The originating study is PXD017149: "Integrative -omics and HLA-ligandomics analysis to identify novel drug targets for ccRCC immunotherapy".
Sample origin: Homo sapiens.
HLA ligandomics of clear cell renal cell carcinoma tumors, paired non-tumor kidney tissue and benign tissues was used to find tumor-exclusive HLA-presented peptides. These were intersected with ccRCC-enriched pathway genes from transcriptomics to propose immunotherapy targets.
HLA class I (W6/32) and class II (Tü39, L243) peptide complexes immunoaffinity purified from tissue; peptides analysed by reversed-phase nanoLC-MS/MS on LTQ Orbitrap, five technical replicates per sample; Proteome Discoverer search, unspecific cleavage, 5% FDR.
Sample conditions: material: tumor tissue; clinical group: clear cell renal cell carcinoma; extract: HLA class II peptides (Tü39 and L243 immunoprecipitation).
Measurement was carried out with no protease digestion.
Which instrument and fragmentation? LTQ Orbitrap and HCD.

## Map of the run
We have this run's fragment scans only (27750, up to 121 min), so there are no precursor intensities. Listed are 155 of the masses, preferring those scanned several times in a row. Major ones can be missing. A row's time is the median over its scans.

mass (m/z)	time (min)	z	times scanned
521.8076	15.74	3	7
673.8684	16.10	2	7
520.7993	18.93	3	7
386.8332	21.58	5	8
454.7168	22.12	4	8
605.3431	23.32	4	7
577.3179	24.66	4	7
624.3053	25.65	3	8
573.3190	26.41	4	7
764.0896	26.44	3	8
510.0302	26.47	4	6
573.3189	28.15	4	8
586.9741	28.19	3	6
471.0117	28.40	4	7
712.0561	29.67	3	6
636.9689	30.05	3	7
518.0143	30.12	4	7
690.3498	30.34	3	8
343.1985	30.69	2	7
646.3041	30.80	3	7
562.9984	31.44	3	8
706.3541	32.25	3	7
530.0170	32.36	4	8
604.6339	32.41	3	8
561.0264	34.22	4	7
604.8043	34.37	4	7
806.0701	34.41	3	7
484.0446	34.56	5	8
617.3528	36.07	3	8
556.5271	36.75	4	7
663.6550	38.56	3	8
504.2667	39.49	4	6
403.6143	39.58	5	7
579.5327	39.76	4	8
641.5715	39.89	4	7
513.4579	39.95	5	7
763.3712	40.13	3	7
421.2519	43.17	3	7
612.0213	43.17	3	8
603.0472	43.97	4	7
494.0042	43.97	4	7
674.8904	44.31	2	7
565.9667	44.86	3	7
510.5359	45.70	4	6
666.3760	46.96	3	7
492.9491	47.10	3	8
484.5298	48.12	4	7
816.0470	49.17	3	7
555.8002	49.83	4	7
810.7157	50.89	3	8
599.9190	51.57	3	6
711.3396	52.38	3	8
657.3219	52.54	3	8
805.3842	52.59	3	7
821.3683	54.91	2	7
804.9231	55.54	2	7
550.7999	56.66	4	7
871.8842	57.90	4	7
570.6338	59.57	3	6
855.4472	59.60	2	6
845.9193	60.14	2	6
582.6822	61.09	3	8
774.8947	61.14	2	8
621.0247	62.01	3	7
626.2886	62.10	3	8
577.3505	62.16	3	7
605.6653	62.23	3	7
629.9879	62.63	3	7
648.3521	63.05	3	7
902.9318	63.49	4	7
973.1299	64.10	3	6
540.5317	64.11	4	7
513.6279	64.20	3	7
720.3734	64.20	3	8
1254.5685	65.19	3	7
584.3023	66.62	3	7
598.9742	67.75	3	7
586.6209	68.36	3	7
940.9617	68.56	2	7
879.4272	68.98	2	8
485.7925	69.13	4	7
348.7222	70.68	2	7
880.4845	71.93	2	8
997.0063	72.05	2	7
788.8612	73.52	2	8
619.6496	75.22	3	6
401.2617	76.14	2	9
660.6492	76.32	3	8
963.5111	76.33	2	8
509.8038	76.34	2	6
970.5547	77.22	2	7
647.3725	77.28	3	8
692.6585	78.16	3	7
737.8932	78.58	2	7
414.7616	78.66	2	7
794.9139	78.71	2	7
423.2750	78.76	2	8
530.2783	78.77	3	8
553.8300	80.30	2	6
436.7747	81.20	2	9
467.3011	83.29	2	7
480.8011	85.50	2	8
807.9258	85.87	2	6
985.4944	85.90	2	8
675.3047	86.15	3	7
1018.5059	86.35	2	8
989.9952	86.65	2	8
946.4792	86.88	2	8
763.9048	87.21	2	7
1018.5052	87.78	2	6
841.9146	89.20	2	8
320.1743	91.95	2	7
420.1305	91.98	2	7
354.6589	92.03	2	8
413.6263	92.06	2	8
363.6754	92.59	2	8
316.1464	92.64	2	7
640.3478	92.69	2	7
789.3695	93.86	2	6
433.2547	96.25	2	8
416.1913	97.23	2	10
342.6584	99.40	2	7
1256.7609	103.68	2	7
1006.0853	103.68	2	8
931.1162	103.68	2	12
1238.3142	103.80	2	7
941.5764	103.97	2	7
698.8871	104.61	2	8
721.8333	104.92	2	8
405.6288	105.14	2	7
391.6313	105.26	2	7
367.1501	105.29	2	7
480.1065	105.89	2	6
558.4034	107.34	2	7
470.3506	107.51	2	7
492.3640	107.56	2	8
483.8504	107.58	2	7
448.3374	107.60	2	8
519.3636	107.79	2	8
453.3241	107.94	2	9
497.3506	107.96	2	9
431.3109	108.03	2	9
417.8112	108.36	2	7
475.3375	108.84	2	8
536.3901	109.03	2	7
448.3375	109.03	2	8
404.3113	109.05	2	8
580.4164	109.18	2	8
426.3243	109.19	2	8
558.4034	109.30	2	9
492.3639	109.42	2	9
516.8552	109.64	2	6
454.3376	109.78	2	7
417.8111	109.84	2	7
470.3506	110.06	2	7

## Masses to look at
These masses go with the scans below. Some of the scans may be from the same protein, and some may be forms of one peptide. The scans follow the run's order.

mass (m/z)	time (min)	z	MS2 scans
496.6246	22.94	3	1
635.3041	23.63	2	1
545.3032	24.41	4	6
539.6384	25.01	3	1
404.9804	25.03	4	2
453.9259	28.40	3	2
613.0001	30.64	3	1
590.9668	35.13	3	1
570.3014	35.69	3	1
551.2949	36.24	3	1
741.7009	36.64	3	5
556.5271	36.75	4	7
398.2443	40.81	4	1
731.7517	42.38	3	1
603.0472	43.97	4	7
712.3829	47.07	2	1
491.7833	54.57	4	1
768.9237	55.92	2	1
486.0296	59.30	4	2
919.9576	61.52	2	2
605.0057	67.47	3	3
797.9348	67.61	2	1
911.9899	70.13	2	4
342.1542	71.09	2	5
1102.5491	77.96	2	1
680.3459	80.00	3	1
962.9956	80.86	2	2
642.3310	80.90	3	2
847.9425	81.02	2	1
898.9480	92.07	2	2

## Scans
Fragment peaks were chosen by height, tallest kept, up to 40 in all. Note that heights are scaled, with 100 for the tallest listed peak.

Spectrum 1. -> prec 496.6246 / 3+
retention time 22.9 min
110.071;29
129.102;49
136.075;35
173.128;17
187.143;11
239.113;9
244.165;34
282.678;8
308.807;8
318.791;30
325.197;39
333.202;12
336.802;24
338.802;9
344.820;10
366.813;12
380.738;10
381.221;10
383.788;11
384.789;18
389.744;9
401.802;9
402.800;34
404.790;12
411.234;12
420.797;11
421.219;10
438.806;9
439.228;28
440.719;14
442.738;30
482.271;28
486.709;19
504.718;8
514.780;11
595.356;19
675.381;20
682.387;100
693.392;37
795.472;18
Assignments: 244.165: y2, 381.221: y3, 482.271: y4, 595.356: y5, 682.387: y6, 795.472: y7, 129.102: b2^2, 693.392: b6, 675.381: b6-H2O, 239.113: TH internal, 439.228: SITH internal, 110.071: immonium H, 136.075: immonium Y
First choice: KKATYTISITHPK (0.99)
From: Glutamyl aminopeptidase (ENPEP, Q07075)

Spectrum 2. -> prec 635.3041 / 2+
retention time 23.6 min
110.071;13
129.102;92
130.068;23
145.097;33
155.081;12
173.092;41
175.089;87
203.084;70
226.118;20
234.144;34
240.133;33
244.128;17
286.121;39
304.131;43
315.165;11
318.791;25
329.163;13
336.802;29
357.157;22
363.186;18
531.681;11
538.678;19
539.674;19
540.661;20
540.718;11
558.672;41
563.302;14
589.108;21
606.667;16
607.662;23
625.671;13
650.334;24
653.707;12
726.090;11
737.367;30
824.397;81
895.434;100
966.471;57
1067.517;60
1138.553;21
Assignments: 234.144: y2, 363.186: y3, 563.302: y5, 650.334: y6, 737.367: y7, 824.397: y8, 895.434: y9, 966.471: y10, 1067.517: y11, 1138.553: y12, 203.084: b2, 304.131: b3, 286.121: b3-H2O, 357.157: b4-H2O, 175.089: a2, 145.097: AT-CO internal, 155.081: AT-H2O internal, 173.092: AT internal, 226.118: ATA-H2O internal, 244.128: ATA internal, 315.165: ATAA internal
First choice: MATAASSSSLEKS (0.99)
From: Actin, cytoplasmic 2 (ACTG1, P63261) (or a close relative)

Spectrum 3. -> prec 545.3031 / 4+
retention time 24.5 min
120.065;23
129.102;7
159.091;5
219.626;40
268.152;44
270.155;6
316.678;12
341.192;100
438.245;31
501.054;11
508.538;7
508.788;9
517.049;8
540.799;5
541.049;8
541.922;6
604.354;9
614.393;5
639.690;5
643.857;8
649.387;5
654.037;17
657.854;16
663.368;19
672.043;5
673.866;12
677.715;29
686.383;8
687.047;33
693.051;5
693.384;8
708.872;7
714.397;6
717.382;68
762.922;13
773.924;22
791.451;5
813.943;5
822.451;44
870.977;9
Assignments: 673.866: y12^2, 717.382: y13^2, 822.451: y15^2, 870.977: y16^2, 129.102: y1-H2O, 708.872: y13-NH3^2, 813.943: y15-NH3^2, 714.397: b14-H2O^2, 540.799: precursor-H2O^4, 541.049: precursor-NH3^4
First choice: VPGPSPIPSVTEKRLSSGQNK (0.60)
From: Centromere protein F (CENPF, P49454), if the peptide is right

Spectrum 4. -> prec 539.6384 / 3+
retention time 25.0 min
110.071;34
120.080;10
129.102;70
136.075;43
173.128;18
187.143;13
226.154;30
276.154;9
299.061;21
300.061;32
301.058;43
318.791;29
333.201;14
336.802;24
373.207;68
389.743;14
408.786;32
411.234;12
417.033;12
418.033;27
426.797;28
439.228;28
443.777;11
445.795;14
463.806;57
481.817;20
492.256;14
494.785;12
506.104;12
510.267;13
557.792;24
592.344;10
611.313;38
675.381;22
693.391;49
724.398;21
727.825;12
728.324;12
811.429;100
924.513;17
Against scan 1, the neutral mass is about 129.04 Da heavier. Recurring here: that scan's b2^2 and b6. Moved by the same mass: scan 1's y2 to 373.207 (y3 here), y3 to 510.267 (y4 here), y4 to 611.313 (y5 here), y5 to 724.398 (y6 here), y6 to 811.429 (y7 here).
Assignments: 276.154: y2, 373.207: y3, 510.267: y4, 611.313: y5, 724.398: y6, 811.429: y7, 924.513: y8, 129.102: b2^2, 592.344: b5, 693.391: b6, 492.256: y4-H2O, 675.381: b6-H2O, 226.154: PK internal, 439.228: SITH internal, 110.071: immonium H, 136.075: immonium Y
First choice: KKATYTISITHPKE (0.99)
From: Glutamyl aminopeptidase (ENPEP, Q07075)

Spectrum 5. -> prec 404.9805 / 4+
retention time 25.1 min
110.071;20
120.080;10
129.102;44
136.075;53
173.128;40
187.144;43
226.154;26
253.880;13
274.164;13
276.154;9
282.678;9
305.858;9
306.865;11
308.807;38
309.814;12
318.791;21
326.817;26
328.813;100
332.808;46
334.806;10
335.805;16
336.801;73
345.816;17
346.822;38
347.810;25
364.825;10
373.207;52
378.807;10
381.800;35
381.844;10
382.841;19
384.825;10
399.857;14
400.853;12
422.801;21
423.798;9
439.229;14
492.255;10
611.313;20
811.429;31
Same neutral mass as scan 4, in a different charge state and at about the same time. Shared peaks include that scan's b2^2, y2, y3, y5 and y7.
Assignments: 276.154: y2, 373.207: y3, 611.313: y5, 811.429: y7, 129.102: b2^2, 492.255: y4-H2O, 439.229: SITH internal, 110.071: immonium H, 136.075: immonium Y
First choice: KKATYTISITHPKE (0.90)
From: Glutamyl aminopeptidase (ENPEP, Q07075)

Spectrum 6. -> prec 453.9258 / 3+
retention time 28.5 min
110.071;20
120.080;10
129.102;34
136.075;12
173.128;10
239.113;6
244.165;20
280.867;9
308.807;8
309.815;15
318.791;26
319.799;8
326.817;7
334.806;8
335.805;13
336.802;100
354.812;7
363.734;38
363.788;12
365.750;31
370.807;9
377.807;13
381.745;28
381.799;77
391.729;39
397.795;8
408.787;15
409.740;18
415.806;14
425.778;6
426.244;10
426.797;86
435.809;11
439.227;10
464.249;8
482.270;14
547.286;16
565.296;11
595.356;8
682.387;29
Compared with scan 1, the neutral mass is about 128.10 Da lighter. Shared peaks include that scan's y2, y4, y5 and y6. Shifted by that mass: scan 1's b6 to 565.296 (b5 here).
Assignments: 244.165: y2, 482.270: y4, 595.356: y5, 682.387: y6, 464.249: b4, 565.296: b5, 129.102: y1-H2O, 547.286: b5-H2O, 110.071: immonium H, 136.075: immonium Y
First choice: KATYTISITHPK (0.99)
From: Glutamyl aminopeptidase (ENPEP, Q07075)

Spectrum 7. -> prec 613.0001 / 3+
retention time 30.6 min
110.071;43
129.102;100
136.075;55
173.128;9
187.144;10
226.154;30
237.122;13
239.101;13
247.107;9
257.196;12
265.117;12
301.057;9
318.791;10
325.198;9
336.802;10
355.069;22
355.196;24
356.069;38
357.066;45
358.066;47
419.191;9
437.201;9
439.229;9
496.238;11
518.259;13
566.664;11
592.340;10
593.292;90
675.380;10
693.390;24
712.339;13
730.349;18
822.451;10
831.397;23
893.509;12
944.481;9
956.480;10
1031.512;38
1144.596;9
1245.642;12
Compared with scan 4, the neutral mass is about 220.09 Da heavier. The peaks in common include that scan's b2^2, b5 and b6. Shifted by that mass: that scan's y2 to 496.238 (y4 here), y3 to 593.292 (y5 here), y4 to 730.349 (y6 here), y5 to 831.397 (y7 here), y6 to 944.481 (y8 here).
Assignments: 239.101: y2, 496.238: y4, 593.292: y5, 730.349: y6, 831.397: y7, 944.481: y8, 1031.512: y9, 1144.596: y10, 1245.642: y11, 257.196: b2, 129.102: b2^2, 592.340: b5, 693.390: b6, 893.509: b8, 712.339: y6-H2O, 675.380: b6-H2O, 226.154: PK internal, 237.122: TY-CO internal, 247.107: TY-H2O internal, 265.117: TY internal, 355.196: PKE internal, 437.201: ATYT internal, 439.229: SITH internal, 518.259: PKEY internal, 110.071: immonium H, 136.075: immonium Y
First choice: KKATYTISITHPKEYG (0.99)
From: Glutamyl aminopeptidase (ENPEP, Q07075)

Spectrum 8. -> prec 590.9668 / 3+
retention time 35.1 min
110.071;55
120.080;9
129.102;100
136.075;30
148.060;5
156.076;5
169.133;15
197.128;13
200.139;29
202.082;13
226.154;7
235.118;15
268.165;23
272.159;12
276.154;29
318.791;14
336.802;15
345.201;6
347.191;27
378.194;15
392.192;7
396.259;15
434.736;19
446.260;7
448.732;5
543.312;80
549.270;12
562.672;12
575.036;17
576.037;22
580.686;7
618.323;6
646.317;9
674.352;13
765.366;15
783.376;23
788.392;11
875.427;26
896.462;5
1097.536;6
Assignments: 148.060: y1, 276.154: y2, 347.191: y3, 446.260: y4, 543.312: y5, 272.159: y5^2, 674.352: y6, 788.392: y7, 875.427: y8, 235.118: b2, 783.376: b7, 392.192: b7^2, 896.462: b8, 448.732: b8^2, 1097.536: b10, 549.270: b10^2, 345.201: b3-H2O, 765.366: b7-H2O, 169.133: PV-CO internal, 197.128: PV internal, 200.139: AK internal, 202.082: SN internal, 226.154: PK internal, 268.165: PVA internal, 396.259: PVAK internal, 646.317: PKEYGA internal, 110.071: immonium H, 136.075: immonium Y
First choice: HPKEYGALSNMPVAKE (0.99)
From: Glutamyl aminopeptidase (ENPEP, Q07075)

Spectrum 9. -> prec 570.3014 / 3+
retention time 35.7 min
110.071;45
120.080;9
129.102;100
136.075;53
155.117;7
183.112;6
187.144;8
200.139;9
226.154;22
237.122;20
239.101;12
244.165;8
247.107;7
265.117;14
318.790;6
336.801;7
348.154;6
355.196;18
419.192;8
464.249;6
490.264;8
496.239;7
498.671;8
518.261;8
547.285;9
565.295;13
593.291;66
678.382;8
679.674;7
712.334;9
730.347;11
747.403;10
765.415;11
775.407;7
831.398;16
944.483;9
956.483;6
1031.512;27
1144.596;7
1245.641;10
Against scan 7, the neutral mass is about 128.10 Da lighter. The peaks in common include scan 7's y4, y5, y6, y7, y8, y9, y10 and y11. Shifted by that mass: that scan's b5 to 464.249 (b4 here), b6 to 565.295 (b5 here), b8 to 765.415 (b7 here).
Assignments: 239.101: y2, 496.239: y4, 593.291: y5, 730.347: y6, 831.398: y7, 944.483: y8, 1031.512: y9, 1144.596: y10, 1245.641: y11, 200.139: b2, 464.249: b4, 565.295: b5, 678.382: b6, 765.415: b7, 712.334: y6-H2O, 183.112: b2-NH3, 547.285: b5-H2O, 747.403: b7-H2O, 226.154: PK internal, 237.122: TY-CO internal, 247.107: TY-H2O internal, 265.117: TY internal, 355.196: PKE internal, 518.261: PKEY internal, 110.071: immonium H, 136.075: immonium Y
First choice: KATYTISITHPKEYG (0.99)
From: Glutamyl aminopeptidase (ENPEP, Q07075)

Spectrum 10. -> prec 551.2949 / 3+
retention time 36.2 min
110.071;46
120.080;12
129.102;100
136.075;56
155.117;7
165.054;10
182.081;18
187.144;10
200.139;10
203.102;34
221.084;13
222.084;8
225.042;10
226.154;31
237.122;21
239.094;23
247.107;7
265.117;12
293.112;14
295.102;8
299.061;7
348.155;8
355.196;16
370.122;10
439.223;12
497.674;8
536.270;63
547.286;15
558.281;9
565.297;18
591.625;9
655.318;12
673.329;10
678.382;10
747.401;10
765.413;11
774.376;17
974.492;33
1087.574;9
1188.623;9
Against scan 9, the neutral mass is about 57.02 Da lighter. Shared peaks include scan 9's b2, b5, b6 and b7. Shifted by that mass: that scan's y2 to 182.081 (y1 here), y5 to 536.270 (y4 here), y6 to 673.329 (y5 here), y7 to 774.376 (y6 here), y9 to 974.492 (y8 here).
Assignments: 182.081: y1, 536.270: y4, 673.329: y5, 774.376: y6, 974.492: y8, 1087.574: y9, 1188.623: y10, 200.139: b2, 565.297: b5, 678.382: b6, 765.413: b7, 293.112: y2-H2O, 655.318: y5-H2O, 547.286: b5-H2O, 747.401: b7-H2O, 226.154: PK internal, 237.122: TY-CO internal, 247.107: TY-H2O internal, 265.117: TY internal, 355.196: PKE internal, 110.071: immonium H, 136.075: immonium Y
First choice: KATYTISITHPKEY (0.99)
From: Glutamyl aminopeptidase (ENPEP, Q07075)

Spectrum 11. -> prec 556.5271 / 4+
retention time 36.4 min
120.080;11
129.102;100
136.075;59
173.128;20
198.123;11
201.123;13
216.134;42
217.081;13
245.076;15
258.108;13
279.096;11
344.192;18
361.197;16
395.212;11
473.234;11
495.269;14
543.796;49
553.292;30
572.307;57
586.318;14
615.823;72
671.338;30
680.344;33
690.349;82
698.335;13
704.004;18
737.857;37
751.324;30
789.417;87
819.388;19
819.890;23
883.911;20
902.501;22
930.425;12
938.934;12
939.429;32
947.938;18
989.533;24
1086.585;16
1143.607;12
Assignments: 553.292: y4, 690.349: y5, 789.417: y6, 395.212: y6^2, 902.501: y7, 989.533: y8, 495.269: y8^2, 1086.585: y9, 543.796: y9^2, 1143.607: y10, 572.307: y10^2, 615.823: y11^2, 680.344: y12^2, 737.857: y13^2, 819.388: y14^2, 883.911: y15^2, 947.938: y16^2, 704.004: y18^3, 201.123: b2, 586.318: b5, 671.338: y12-H2O^2, 938.934: y16-H2O^2, 939.429: y16-NH3^2, 173.128: a2, 198.123: SK-H2O internal, 216.134: SK internal, 217.081: ES internal, 245.076: DE internal, 258.108: QE internal, 279.096: YD internal, 344.192: SKQ internal, 473.234: SKQE internal, 120.080: immonium F, 136.075: immonium Y, 819.890: y14^2 M+1
First choice: ISKQEYDESGPSIVHRKCF (0.99)
From: Actin, cytoplasmic 2 (ACTG1, P63261) (or a close relative)

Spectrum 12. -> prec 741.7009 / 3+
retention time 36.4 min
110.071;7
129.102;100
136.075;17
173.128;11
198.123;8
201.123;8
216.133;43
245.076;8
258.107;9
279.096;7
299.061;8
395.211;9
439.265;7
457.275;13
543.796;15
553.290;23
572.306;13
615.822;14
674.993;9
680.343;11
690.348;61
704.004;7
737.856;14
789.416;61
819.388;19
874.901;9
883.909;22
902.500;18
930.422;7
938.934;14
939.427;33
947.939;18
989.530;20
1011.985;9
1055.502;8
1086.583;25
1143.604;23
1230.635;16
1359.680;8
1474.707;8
Same neutral mass as scan 11, at another charge and at about the same time. Shared peaks include that scan's y10^2, y11^2, y12^2, y13^2, y14^2, y15^2, y16^2 and y18^3.
Assignments: 553.290: y4, 690.348: y5, 789.416: y6, 395.211: y6^2, 902.500: y7, 989.530: y8, 1086.583: y9, 543.796: y9^2, 1143.604: y10, 572.306: y10^2, 1230.635: y11, 615.822: y11^2, 1359.680: y12, 680.343: y12^2, 1474.707: y13, 737.856: y13^2, 819.388: y14^2, 883.909: y15^2, 947.939: y16^2, 1011.985: y17^2, 674.993: y17^3, 1055.502: y18^2, 704.004: y18^3, 201.123: b2, 457.275: b4, 874.901: y15-H2O^2, 938.934: y16-H2O^2, 939.427: y16-NH3^2, 439.265: b4-H2O, 173.128: a2, 198.123: SK-H2O internal, 216.133: SK internal, 245.076: DE internal, 258.107: QE internal, 279.096: YD internal, 110.071: immonium H, 136.075: immonium Y
First choice: ISKQEYDESGPSIVHRKCF (0.99)
From: Actin, cytoplasmic 2 (ACTG1, P63261) (or a close relative)

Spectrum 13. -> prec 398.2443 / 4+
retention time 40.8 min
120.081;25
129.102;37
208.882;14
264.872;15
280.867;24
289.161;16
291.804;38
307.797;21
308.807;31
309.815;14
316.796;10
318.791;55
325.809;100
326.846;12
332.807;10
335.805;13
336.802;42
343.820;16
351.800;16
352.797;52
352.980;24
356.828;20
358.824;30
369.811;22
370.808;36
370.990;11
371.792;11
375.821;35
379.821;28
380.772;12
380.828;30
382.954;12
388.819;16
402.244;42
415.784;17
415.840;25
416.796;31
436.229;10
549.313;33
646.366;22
Assignments: 402.244: y3, 549.313: y4, 646.366: y5, 129.102: b2^2, 120.081: immonium F
First choice: KKTTMKIIPFNRL (0.90)
From: Fibrinogen gamma chain (FGG, P02679)

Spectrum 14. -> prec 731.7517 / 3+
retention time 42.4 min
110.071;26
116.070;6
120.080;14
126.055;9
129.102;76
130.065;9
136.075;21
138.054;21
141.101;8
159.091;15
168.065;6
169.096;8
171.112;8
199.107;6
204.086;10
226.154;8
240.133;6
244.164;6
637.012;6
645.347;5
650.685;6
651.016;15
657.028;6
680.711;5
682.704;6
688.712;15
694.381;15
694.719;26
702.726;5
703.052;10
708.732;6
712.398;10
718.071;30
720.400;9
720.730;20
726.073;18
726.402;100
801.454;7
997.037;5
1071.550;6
Assignments: no ion series assigned
First choice: no confident match

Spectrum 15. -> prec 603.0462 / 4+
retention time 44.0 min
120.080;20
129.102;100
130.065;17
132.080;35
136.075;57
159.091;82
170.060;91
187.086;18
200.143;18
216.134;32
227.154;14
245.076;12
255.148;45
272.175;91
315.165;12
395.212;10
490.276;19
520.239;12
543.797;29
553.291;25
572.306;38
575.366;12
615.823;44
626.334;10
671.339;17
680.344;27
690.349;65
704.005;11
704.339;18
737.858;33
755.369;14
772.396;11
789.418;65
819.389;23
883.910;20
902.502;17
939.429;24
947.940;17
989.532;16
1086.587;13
Compared with scan 12, the neutral mass is about 186.07 Da heavier. Recurring here: scan 12's y10^2, y11^2, y12^2, y13^2, y14^2, y15^2, y16^2 and y18^3.
Assignments: 553.291: y4, 690.349: y5, 789.418: y6, 395.212: y6^2, 902.502: y7, 989.532: y8, 1086.587: y9, 543.797: y9^2, 572.306: y10^2, 615.823: y11^2, 680.344: y12^2, 737.858: y13^2, 819.389: y14^2, 883.910: y15^2, 947.940: y16^2, 704.005: y18^3, 772.396: b6, 671.339: y12-H2O^2, 939.429: y16-NH3^2, 626.334: b5-NH3, 755.369: b6-NH3, 272.175: a2, 216.134: SK internal, 245.076: DE internal, 120.080: immonium F, 136.075: immonium Y, 159.091: immonium W, 704.339: y18^3 M+1
First choice: WISKQEYDESGPSIVHRKCF (0.99)
From: Actin, cytoplasmic 2 (ACTG1, P63261) (or a close relative)

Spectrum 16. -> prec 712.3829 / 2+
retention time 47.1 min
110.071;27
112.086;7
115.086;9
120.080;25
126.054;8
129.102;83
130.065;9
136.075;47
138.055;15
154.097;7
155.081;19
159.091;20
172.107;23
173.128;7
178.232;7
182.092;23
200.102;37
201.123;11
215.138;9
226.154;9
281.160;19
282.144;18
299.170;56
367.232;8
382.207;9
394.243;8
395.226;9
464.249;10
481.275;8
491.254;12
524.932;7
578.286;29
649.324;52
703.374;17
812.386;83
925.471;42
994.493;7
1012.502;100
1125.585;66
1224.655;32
Assignments: 491.254: y5, 578.286: y6, 649.324: y7, 812.386: y8, 925.471: y9, 1012.502: y10, 1125.585: y11, 1224.655: y12, 200.102: b2, 299.170: b3, 994.493: y10-H2O, 182.092: b2-H2O, 281.160: b3-H2O, 282.144: b3-NH3, 394.243: b4-H2O, 395.226: b4-NH3, 481.275: b5-H2O, 172.107: a2, 703.374: precursor-H2O^2, 173.128: LS-CO internal, 201.123: LS internal, 112.086: immonium R-NH3, 136.075: immonium Y
First choice: QAVLSLYASGRTTG (0.99)
From: Actin, cytoplasmic 2 (ACTG1, P63261) (or a close relative)

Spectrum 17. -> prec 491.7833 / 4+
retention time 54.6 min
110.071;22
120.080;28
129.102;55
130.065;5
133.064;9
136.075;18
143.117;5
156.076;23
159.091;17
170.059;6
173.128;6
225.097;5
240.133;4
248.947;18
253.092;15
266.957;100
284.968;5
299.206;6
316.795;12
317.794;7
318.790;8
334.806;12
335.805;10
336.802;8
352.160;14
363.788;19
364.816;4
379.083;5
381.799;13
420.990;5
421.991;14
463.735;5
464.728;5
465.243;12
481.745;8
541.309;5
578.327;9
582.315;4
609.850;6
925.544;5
Assignments: 156.076: y1, 541.309: y4, 925.544: y8, 253.092: b2, 352.160: b3, 465.243: b4, 578.327: b5, 225.097: a2, 110.071: immonium H, 120.080: immonium F, 159.091: immonium W
First choice: DHVLLFWKSLALKEKH (0.90)
From: Sortilin-related receptor (SORL1, Q92673)

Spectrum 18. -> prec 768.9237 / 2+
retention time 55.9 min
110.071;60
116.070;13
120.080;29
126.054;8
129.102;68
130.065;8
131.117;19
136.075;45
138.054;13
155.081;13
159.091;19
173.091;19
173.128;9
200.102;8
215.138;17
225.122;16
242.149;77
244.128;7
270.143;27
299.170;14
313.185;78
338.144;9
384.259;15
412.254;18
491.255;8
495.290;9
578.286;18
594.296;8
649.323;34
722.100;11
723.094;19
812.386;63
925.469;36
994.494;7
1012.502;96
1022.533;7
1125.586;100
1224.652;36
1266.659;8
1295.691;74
Compared with scan 16, the neutral mass is about 113.08 Da heavier. The peaks in common include that scan's y5, y6, y7, y8, y9, y10, y11 and y12. Moved by the same mass: scan 16's b2 to 313.185 (b3 here), b3 to 412.254 (b4 here).
Assignments: 491.255: y5, 578.286: y6, 649.323: y7, 812.386: y8, 925.469: y9, 1012.502: y10, 1125.586: y11, 1224.652: y12, 1295.691: y13, 242.149: b2, 313.185: b3, 412.254: b4, 994.494: y10-H2O, 225.122: b2-NH3, 384.259: a4, 200.102: QA internal, 299.170: QAV internal, 136.075: immonium Y
First choice: IQAVLSLYASGRTTG (0.99)
From: Actin, cytoplasmic 2 (ACTG1, P63261) (or a close relative)

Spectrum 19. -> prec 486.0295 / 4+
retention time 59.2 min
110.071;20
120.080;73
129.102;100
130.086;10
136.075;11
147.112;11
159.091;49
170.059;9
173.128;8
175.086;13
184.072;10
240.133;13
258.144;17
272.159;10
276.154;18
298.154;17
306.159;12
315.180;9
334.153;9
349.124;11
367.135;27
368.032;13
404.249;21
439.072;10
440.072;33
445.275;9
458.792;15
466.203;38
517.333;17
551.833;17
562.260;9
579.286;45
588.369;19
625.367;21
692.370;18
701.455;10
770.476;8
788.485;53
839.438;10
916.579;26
Assignments: 147.112: y1, 276.154: y2, 404.249: y3, 517.333: y4, 588.369: y5, 701.455: y6, 788.485: y7, 916.579: y8, 458.792: y8^2, 551.833: y9^2, 625.367: y10^2, 367.135: b3, 184.072: b3^2, 466.203: b4, 579.286: b5, 692.370: b6, 839.438: b7, 129.102: y1-H2O, 130.086: y1-NH3, 258.144: y2-H2O, 770.476: y7-H2O, 349.124: b3-H2O, 562.260: b5-NH3, 272.159: SLA internal, 306.159: FW-CO internal, 315.180: WK internal, 334.153: FW internal, 110.071: immonium H, 120.080: immonium F, 159.091: immonium W
First choice: NDHVLLFWKSLALKEK (0.99)
From: Sortilin-related receptor (SORL1, Q92673)

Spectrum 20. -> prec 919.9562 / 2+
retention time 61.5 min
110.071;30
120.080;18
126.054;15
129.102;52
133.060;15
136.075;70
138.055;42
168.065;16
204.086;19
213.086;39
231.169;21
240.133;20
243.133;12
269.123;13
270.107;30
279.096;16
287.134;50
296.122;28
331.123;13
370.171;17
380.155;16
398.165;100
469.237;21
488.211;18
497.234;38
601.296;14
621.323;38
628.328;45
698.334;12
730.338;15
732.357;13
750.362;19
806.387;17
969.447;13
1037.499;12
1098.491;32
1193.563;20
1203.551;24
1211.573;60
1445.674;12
Assignments: 231.169: y2, 628.328: y6, 806.387: b8, 969.447: b9, 1098.491: b10, 1211.573: b11, 331.123: b4-H2O, 1193.563: b11-H2O, 270.107: PDG internal, 398.165: PDGQ internal, 497.234: PDGQV internal, 136.075: immonium Y
First choice: SSSSLEKSYELPDGQVI (0.90)
From: Actin, cytoplasmic 2 (ACTG1, P63261) (or a close relative)

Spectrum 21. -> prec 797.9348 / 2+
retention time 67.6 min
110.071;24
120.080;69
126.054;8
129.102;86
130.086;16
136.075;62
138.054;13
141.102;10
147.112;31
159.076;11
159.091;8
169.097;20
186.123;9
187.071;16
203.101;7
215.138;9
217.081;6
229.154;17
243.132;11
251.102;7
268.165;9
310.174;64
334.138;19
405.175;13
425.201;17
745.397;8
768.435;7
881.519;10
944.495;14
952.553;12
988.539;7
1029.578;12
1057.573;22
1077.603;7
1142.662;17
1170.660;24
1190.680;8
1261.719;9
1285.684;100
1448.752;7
Assignments: 147.112: y1, 310.174: y2, 425.201: y3, 1077.603: y9, 1190.680: y10, 1261.719: y11, 187.071: b2, 334.138: b3, 405.175: b4, 745.397: b7, 944.495: b9, 1057.573: b10, 1170.660: b11, 1285.684: b12, 1448.752: b13, 129.102: y1-H2O, 130.086: y1-NH3, 159.076: a2, 1029.578: a10, 1142.662: a11, 120.080: immonium F, 136.075: immonium Y
First choice: DAFALARAQLLDYK (0.99)
From: Glutamyl aminopeptidase (ENPEP, Q07075)

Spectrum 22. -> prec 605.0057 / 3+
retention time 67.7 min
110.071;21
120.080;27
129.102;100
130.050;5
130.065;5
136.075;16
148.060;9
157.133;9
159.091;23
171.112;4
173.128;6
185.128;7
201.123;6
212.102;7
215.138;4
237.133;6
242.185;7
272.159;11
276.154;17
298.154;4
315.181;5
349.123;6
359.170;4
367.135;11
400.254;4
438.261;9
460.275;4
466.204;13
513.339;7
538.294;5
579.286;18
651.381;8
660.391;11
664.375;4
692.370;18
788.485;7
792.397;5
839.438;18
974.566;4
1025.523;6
Relative to scan 19, this peptide measures about 128.09 Da lighter. Recurring here: scan 19's b3, b4, b5, b6 and b7. Shifted by that mass: that scan's y2 to 148.060 (y1 here), y3 to 276.154 (y2 here), y5 to 460.275 (y4 here), y7 to 660.391 (y6 here), y8 to 788.485 (y7 here).
Assignments: 148.060: y1, 276.154: y2, 460.275: y4, 660.391: y6, 788.485: y7, 974.566: y8, 367.135: b3, 466.204: b4, 579.286: b5, 692.370: b6, 839.438: b7, 1025.523: b8, 130.050: y1-H2O, 349.123: b3-H2O, 664.375: a6, 157.133: LA-CO internal, 173.128: SL-CO internal, 185.128: LA internal, 201.123: SL internal, 237.133: HV internal, 242.185: LK internal, 272.159: SLA internal, 315.181: WK internal, 400.254: KSLA internal, 110.071: immonium H, 120.080: immonium F, 159.091: immonium W
First choice: NDHVLLFWKSLALKE (0.99)
From: Sortilin-related receptor (SORL1, Q92673)

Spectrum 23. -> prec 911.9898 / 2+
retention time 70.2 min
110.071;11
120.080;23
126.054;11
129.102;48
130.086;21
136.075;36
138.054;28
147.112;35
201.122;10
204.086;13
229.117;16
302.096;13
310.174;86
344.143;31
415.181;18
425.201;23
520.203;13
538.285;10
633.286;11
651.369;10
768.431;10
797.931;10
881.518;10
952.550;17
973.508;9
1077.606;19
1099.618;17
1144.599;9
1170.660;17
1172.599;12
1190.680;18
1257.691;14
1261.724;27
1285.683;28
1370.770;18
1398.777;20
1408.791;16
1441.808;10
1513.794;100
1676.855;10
Against scan 21, the neutral mass is about 228.11 Da heavier. The peaks in common include that scan's y1, y2, y3, y9, y10 and y11. Moved by the same mass: that scan's b2 to 415.181 (b4 here), b4 to 633.286 (b6 here), b7 to 973.508 (b9 here), b9 to 1172.599 (b11 here), b10 to 1285.683 (b12 here).
Assignments: 147.112: y1, 310.174: y2, 425.201: y3, 538.285: y4, 651.369: y5, 1077.606: y9, 1190.680: y10, 1261.724: y11, 1408.791: y12, 797.931: y14^2, 229.117: b2, 344.143: b3, 415.181: b4, 633.286: b6, 973.508: b9, 1172.599: b11, 1285.683: b12, 1398.777: b13, 1513.794: b14, 1676.855: b15, 129.102: y1-H2O, 130.086: y1-NH3, 201.122: a2, 1144.599: a11, 1257.691: a12, 1370.770: a13, 302.096: DDA internal, 120.080: immonium F, 136.075: immonium Y
First choice: IDDAFALARAQLLDYK (0.99)
From: Glutamyl aminopeptidase (ENPEP, Q07075)

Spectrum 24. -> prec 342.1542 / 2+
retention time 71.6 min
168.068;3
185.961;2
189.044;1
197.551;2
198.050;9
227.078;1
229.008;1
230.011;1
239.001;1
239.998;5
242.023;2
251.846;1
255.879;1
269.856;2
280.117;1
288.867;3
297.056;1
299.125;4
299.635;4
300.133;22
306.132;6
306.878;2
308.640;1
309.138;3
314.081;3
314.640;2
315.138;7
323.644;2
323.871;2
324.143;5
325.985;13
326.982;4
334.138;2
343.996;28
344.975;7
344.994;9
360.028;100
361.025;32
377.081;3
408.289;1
Assignments: no ion series assigned
First choice: no confident match

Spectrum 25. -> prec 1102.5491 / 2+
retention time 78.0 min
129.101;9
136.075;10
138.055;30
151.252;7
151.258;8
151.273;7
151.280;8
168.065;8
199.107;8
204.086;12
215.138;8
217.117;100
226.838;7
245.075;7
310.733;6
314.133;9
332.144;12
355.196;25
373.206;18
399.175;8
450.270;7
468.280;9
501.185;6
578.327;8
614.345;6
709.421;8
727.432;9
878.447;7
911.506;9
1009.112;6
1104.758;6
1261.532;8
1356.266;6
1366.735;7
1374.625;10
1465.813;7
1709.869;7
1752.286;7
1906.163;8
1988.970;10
Assignments: 217.117: y2, 332.144: y3, 373.206: b4, 614.345: b6, 727.432: b7, 1366.735: b12, 1465.813: b13, 1709.869: b15, 199.107: y2-H2O, 314.133: y3-H2O, 355.196: b4-H2O, 468.280: b5-H2O, 709.421: b7-H2O, 215.138: LT internal, 245.075: DE internal, 399.175: NHF internal, 136.075: immonium Y
First choice: SALTIQLIQNHFVDEYDPT (0.90)
From: GTPase HRas (HRAS, P01112) (or a close relative)

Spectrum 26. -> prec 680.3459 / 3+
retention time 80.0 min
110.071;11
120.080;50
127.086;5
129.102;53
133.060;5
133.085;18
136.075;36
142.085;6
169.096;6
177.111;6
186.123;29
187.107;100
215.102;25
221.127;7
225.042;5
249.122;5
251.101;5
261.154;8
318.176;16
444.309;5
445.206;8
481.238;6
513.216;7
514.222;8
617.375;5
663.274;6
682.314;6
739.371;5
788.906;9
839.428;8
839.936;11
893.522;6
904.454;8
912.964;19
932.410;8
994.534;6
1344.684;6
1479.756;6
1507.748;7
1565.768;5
Assignments: 133.060: y1, 261.154: y2, 318.176: y3, 481.238: y4, 682.314: y6, 932.410: y8, 739.371: y12^2, 788.906: y13^2, 839.428: y14^2, 912.964: y15^2, 215.102: b2, 994.534: b8, 904.454: y15-NH3^2, 445.206: b4-H2O, 187.107: a2, 186.123: GK internal, 221.127: FT-CO internal, 249.122: FT internal, 251.101: SY internal, 120.080: immonium F, 136.075: immonium Y, 839.936: y14^2 M+1
First choice: DVFTVIRYISYNSYGKN (0.99)
From: Glutamyl aminopeptidase (ENPEP, Q07075)

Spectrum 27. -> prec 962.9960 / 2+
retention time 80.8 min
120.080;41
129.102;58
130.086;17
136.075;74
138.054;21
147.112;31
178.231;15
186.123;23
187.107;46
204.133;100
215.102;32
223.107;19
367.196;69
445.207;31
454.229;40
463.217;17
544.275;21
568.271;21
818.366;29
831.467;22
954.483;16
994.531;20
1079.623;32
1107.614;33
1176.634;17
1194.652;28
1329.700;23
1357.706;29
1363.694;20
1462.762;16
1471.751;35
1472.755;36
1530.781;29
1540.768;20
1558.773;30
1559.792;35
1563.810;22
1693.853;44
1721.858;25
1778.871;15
Relative to scan 26, this peptide measures about 114.04 Da lighter. The peaks in common include that scan's b2 and b8. Shifted by that mass: scan 26's y2 to 147.112 (y1 here), y3 to 204.133 (y2 here), y4 to 367.196 (y3 here), y6 to 568.271 (y5 here), y8 to 818.366 (y7 here).
Assignments: 147.112: y1, 204.133: y2, 367.196: y3, 454.229: y4, 568.271: y5, 818.366: y7, 1363.694: y11, 1462.762: y12, 1563.810: y13, 215.102: b2, 463.217: b4, 831.467: b7, 994.531: b8, 1107.614: b9, 1194.652: b10, 1357.706: b11, 1471.751: b12, 1558.773: b13, 1721.858: b14, 1778.871: b15, 129.102: y1-H2O, 130.086: y1-NH3, 186.123: y2-H2O, 1693.853: y14-NH3, 445.207: b4-H2O, 544.275: b5-H2O, 1176.634: b10-H2O, 1540.768: b13-H2O, 187.107: a2, 1079.623: a9, 1530.781: a13, 954.483: precursor-NH3^2, 120.080: immonium F, 136.075: immonium Y, 1472.755: b12 M+1
First choice: DVFTVIRYISYNSYGK (0.99)
From: Glutamyl aminopeptidase (ENPEP, Q07075)

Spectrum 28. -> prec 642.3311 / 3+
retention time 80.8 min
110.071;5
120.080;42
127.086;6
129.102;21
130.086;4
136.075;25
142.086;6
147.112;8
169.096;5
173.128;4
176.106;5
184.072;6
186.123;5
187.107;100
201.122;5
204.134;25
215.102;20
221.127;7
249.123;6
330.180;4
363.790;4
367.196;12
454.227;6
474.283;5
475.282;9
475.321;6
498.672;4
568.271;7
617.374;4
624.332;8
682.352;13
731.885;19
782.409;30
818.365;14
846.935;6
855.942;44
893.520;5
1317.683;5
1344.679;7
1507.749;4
The same neutral mass as scan 27, in a different charge state and at about the same time. Recurring here: that scan's b2, y1, y2, y3, y4, y5 and y7.
Assignments: 147.112: y1, 204.134: y2, 367.196: y3, 454.227: y4, 568.271: y5, 818.365: y7, 682.352: y11^2, 731.885: y12^2, 782.409: y13^2, 855.942: y14^2, 215.102: b2, 129.102: y1-H2O, 130.086: y1-NH3, 186.123: y2-H2O, 846.935: y14-H2O^2, 187.107: a2, 173.128: TV-CO internal, 201.122: TV internal, 221.127: FT-CO internal, 249.123: FT internal, 120.080: immonium F, 136.075: immonium Y
First choice: DVFTVIRYISYNSYGK (0.99)
From: Glutamyl aminopeptidase (ENPEP, Q07075)

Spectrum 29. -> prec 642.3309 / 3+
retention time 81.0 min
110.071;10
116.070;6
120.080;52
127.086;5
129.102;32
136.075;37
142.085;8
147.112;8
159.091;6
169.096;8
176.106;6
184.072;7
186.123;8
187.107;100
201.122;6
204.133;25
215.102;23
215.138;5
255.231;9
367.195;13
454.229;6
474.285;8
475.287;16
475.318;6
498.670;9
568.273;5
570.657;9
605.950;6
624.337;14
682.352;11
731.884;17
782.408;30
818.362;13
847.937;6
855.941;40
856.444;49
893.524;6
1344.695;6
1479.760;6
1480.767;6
The same precursor as scan 28 and at about the same time. Shared peaks include scan 28's y3, y4, y5, y7, y11^2, y12^2, y13^2 and y14^2.
Assignments: 147.112: y1, 204.133: y2, 367.195: y3, 454.229: y4, 568.273: y5, 818.362: y7, 682.352: y11^2, 731.884: y12^2, 782.408: y13^2, 855.941: y14^2, 215.102: b2, 129.102: y1-H2O, 186.123: y2-H2O, 187.107: a2, 201.122: TV internal, 120.080: immonium F, 136.075: immonium Y, 856.444: y14^2 M+1
First choice: DVFTVIRYISYNSYGK (0.99)
From: Glutamyl aminopeptidase (ENPEP, Q07075)

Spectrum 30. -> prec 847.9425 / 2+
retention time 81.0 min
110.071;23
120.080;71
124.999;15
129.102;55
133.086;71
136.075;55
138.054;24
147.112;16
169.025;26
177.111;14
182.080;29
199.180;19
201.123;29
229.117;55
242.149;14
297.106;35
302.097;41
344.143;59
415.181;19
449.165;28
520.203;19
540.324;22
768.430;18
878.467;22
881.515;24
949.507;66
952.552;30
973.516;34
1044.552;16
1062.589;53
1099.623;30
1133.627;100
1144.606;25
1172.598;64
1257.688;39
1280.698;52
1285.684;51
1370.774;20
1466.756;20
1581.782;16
Compared with scan 23, this peptide measures about 128.09 Da lighter. Shared peaks include that scan's b2, b3, b4, b11 and b12. Moved by the same mass: scan 23's y2 to 182.080 (y1 here), y3 to 297.106 (y2 here), y9 to 949.507 (y8 here), y10 to 1062.589 (y9 here), y11 to 1133.627 (y10 here).
Assignments: 182.080: y1, 297.106: y2, 878.467: y7, 949.507: y8, 1062.589: y9, 1133.627: y10, 1280.698: y11, 1466.756: y13, 1581.782: y14, 229.117: b2, 344.143: b3, 415.181: b4, 1044.552: b10, 1172.598: b11, 1285.684: b12, 201.123: a2, 1144.606: a11, 1257.688: a12, 242.149: QL internal, 302.097: DDA internal, 449.165: DDAF internal, 120.080: immonium F, 136.075: immonium Y
First choice: IDDAFALARAQLLDY (0.99)
From: Glutamyl aminopeptidase (ENPEP, Q07075)

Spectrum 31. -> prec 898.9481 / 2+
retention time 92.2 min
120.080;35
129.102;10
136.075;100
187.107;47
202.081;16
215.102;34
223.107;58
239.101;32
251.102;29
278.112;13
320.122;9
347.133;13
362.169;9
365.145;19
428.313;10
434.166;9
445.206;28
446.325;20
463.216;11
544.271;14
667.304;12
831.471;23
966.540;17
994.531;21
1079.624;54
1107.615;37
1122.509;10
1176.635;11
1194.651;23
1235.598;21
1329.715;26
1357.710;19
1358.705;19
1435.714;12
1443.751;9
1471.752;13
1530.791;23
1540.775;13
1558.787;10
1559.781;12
Against scan 27, this peptide measures about 128.10 Da lighter. The peaks in common include that scan's b4, b7, b8, b9, b10, b11, b12 and b13. Shifted by that mass: scan 27's y3 to 239.101 (y2 here), y11 to 1235.598 (y10 here), y13 to 1435.714 (y12 here).
Assignments: 239.101: y2, 1122.509: y9, 1235.598: y10, 1435.714: y12, 215.102: b2, 362.169: b3, 463.216: b4, 831.471: b7, 994.531: b8, 1107.615: b9, 1194.651: b10, 1357.710: b11, 1471.752: b12, 1558.787: b13, 445.206: b4-H2O, 544.271: b5-H2O, 1176.635: b10-H2O, 1540.775: b13-H2O, 187.107: a2, 966.540: a8, 1079.624: a9, 1329.715: a11, 1443.751: a12, 1530.791: a13, 202.081: NS internal, 223.107: SY-CO internal, 251.102: SY internal, 278.112: YN internal, 347.133: SYN-H2O internal, 365.145: SYN internal, 120.080: immonium F, 136.075: immonium Y, 1358.705: b11 M+1, 1559.781: b13 M+1
First choice: DVFTVIRYISYNSYG (0.99)
From: Glutamyl aminopeptidase (ENPEP, Q07075)

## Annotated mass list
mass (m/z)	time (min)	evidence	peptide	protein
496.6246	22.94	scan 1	KKATYTISITHPK	ENPEP
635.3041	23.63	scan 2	MATAASSSSLEKS	ACTG1 (or a close relative)
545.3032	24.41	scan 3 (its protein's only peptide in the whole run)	VPGPSPIPSVTEKRLSSGQNK (uncertain)	CENPF, if the peptide is right (rests on one peptide)
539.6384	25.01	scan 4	KKATYTISITHPKE	ENPEP
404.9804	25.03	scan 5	KKATYTISITHPKE	ENPEP
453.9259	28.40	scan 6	KATYTISITHPK	ENPEP
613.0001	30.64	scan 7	KKATYTISITHPKEYG	ENPEP
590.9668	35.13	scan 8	HPKEYGALSNMPVAKE	ENPEP
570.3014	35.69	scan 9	KATYTISITHPKEYG	ENPEP
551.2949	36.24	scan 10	KATYTISITHPKEY	ENPEP
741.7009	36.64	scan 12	ISKQEYDESGPSIVHRKCF	ACTG1 (or a close relative)
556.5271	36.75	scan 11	ISKQEYDESGPSIVHRKCF	ACTG1 (or a close relative)
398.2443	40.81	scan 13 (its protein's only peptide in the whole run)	KKTTMKIIPFNRL	FGG (rests on one peptide)
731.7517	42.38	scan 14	unlabelled	-
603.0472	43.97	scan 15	WISKQEYDESGPSIVHRKCF	ACTG1 (or a close relative)
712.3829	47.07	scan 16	QAVLSLYASGRTTG	ACTG1 (or a close relative)
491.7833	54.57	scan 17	DHVLLFWKSLALKEKH	SORL1
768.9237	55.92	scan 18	IQAVLSLYASGRTTG	ACTG1 (or a close relative)
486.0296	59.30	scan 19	NDHVLLFWKSLALKEK	SORL1
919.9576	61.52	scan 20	SSSSLEKSYELPDGQVI	ACTG1 (or a close relative)
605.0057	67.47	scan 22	NDHVLLFWKSLALKE	SORL1
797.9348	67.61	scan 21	DAFALARAQLLDYK	ENPEP
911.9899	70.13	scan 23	IDDAFALARAQLLDYK	ENPEP
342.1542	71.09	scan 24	unlabelled	-
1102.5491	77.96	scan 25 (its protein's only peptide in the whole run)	SALTIQLIQNHFVDEYDPT	HRAS (or a close relative) (rests on one peptide)
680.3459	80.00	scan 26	DVFTVIRYISYNSYGKN	ENPEP
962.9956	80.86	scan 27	DVFTVIRYISYNSYGK	ENPEP
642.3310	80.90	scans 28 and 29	DVFTVIRYISYNSYGK	ENPEP
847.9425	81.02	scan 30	IDDAFALARAQLLDY	ENPEP
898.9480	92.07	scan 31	DVFTVIRYISYNSYG	ENPEP

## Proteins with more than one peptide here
- Scans 1, 4, 5, 6, 7, 8, 9, 10, 21, 23, 26, 27, 28, 29, 30 and 31: 13 peptides of Glutamyl aminopeptidase (ENPEP, Q07075). These scans cover residues 239-264, 659-674 and 849-865 of its 957 residues.
- Scans 2, 11, 12, 15, 16, 18 and 20: 6 peptides of Actin, cytoplasmic 2 (ACTG1, P63261). These scans cover residues 136-150, 227-248 and 356-375 of its 375 residues. Each could also come from a close relative.
- Scans 17, 19 and 22: 3 peptides of Sortilin-related receptor (SORL1, Q92673). These scans cover residues 2036-2052 of its 2214 residues.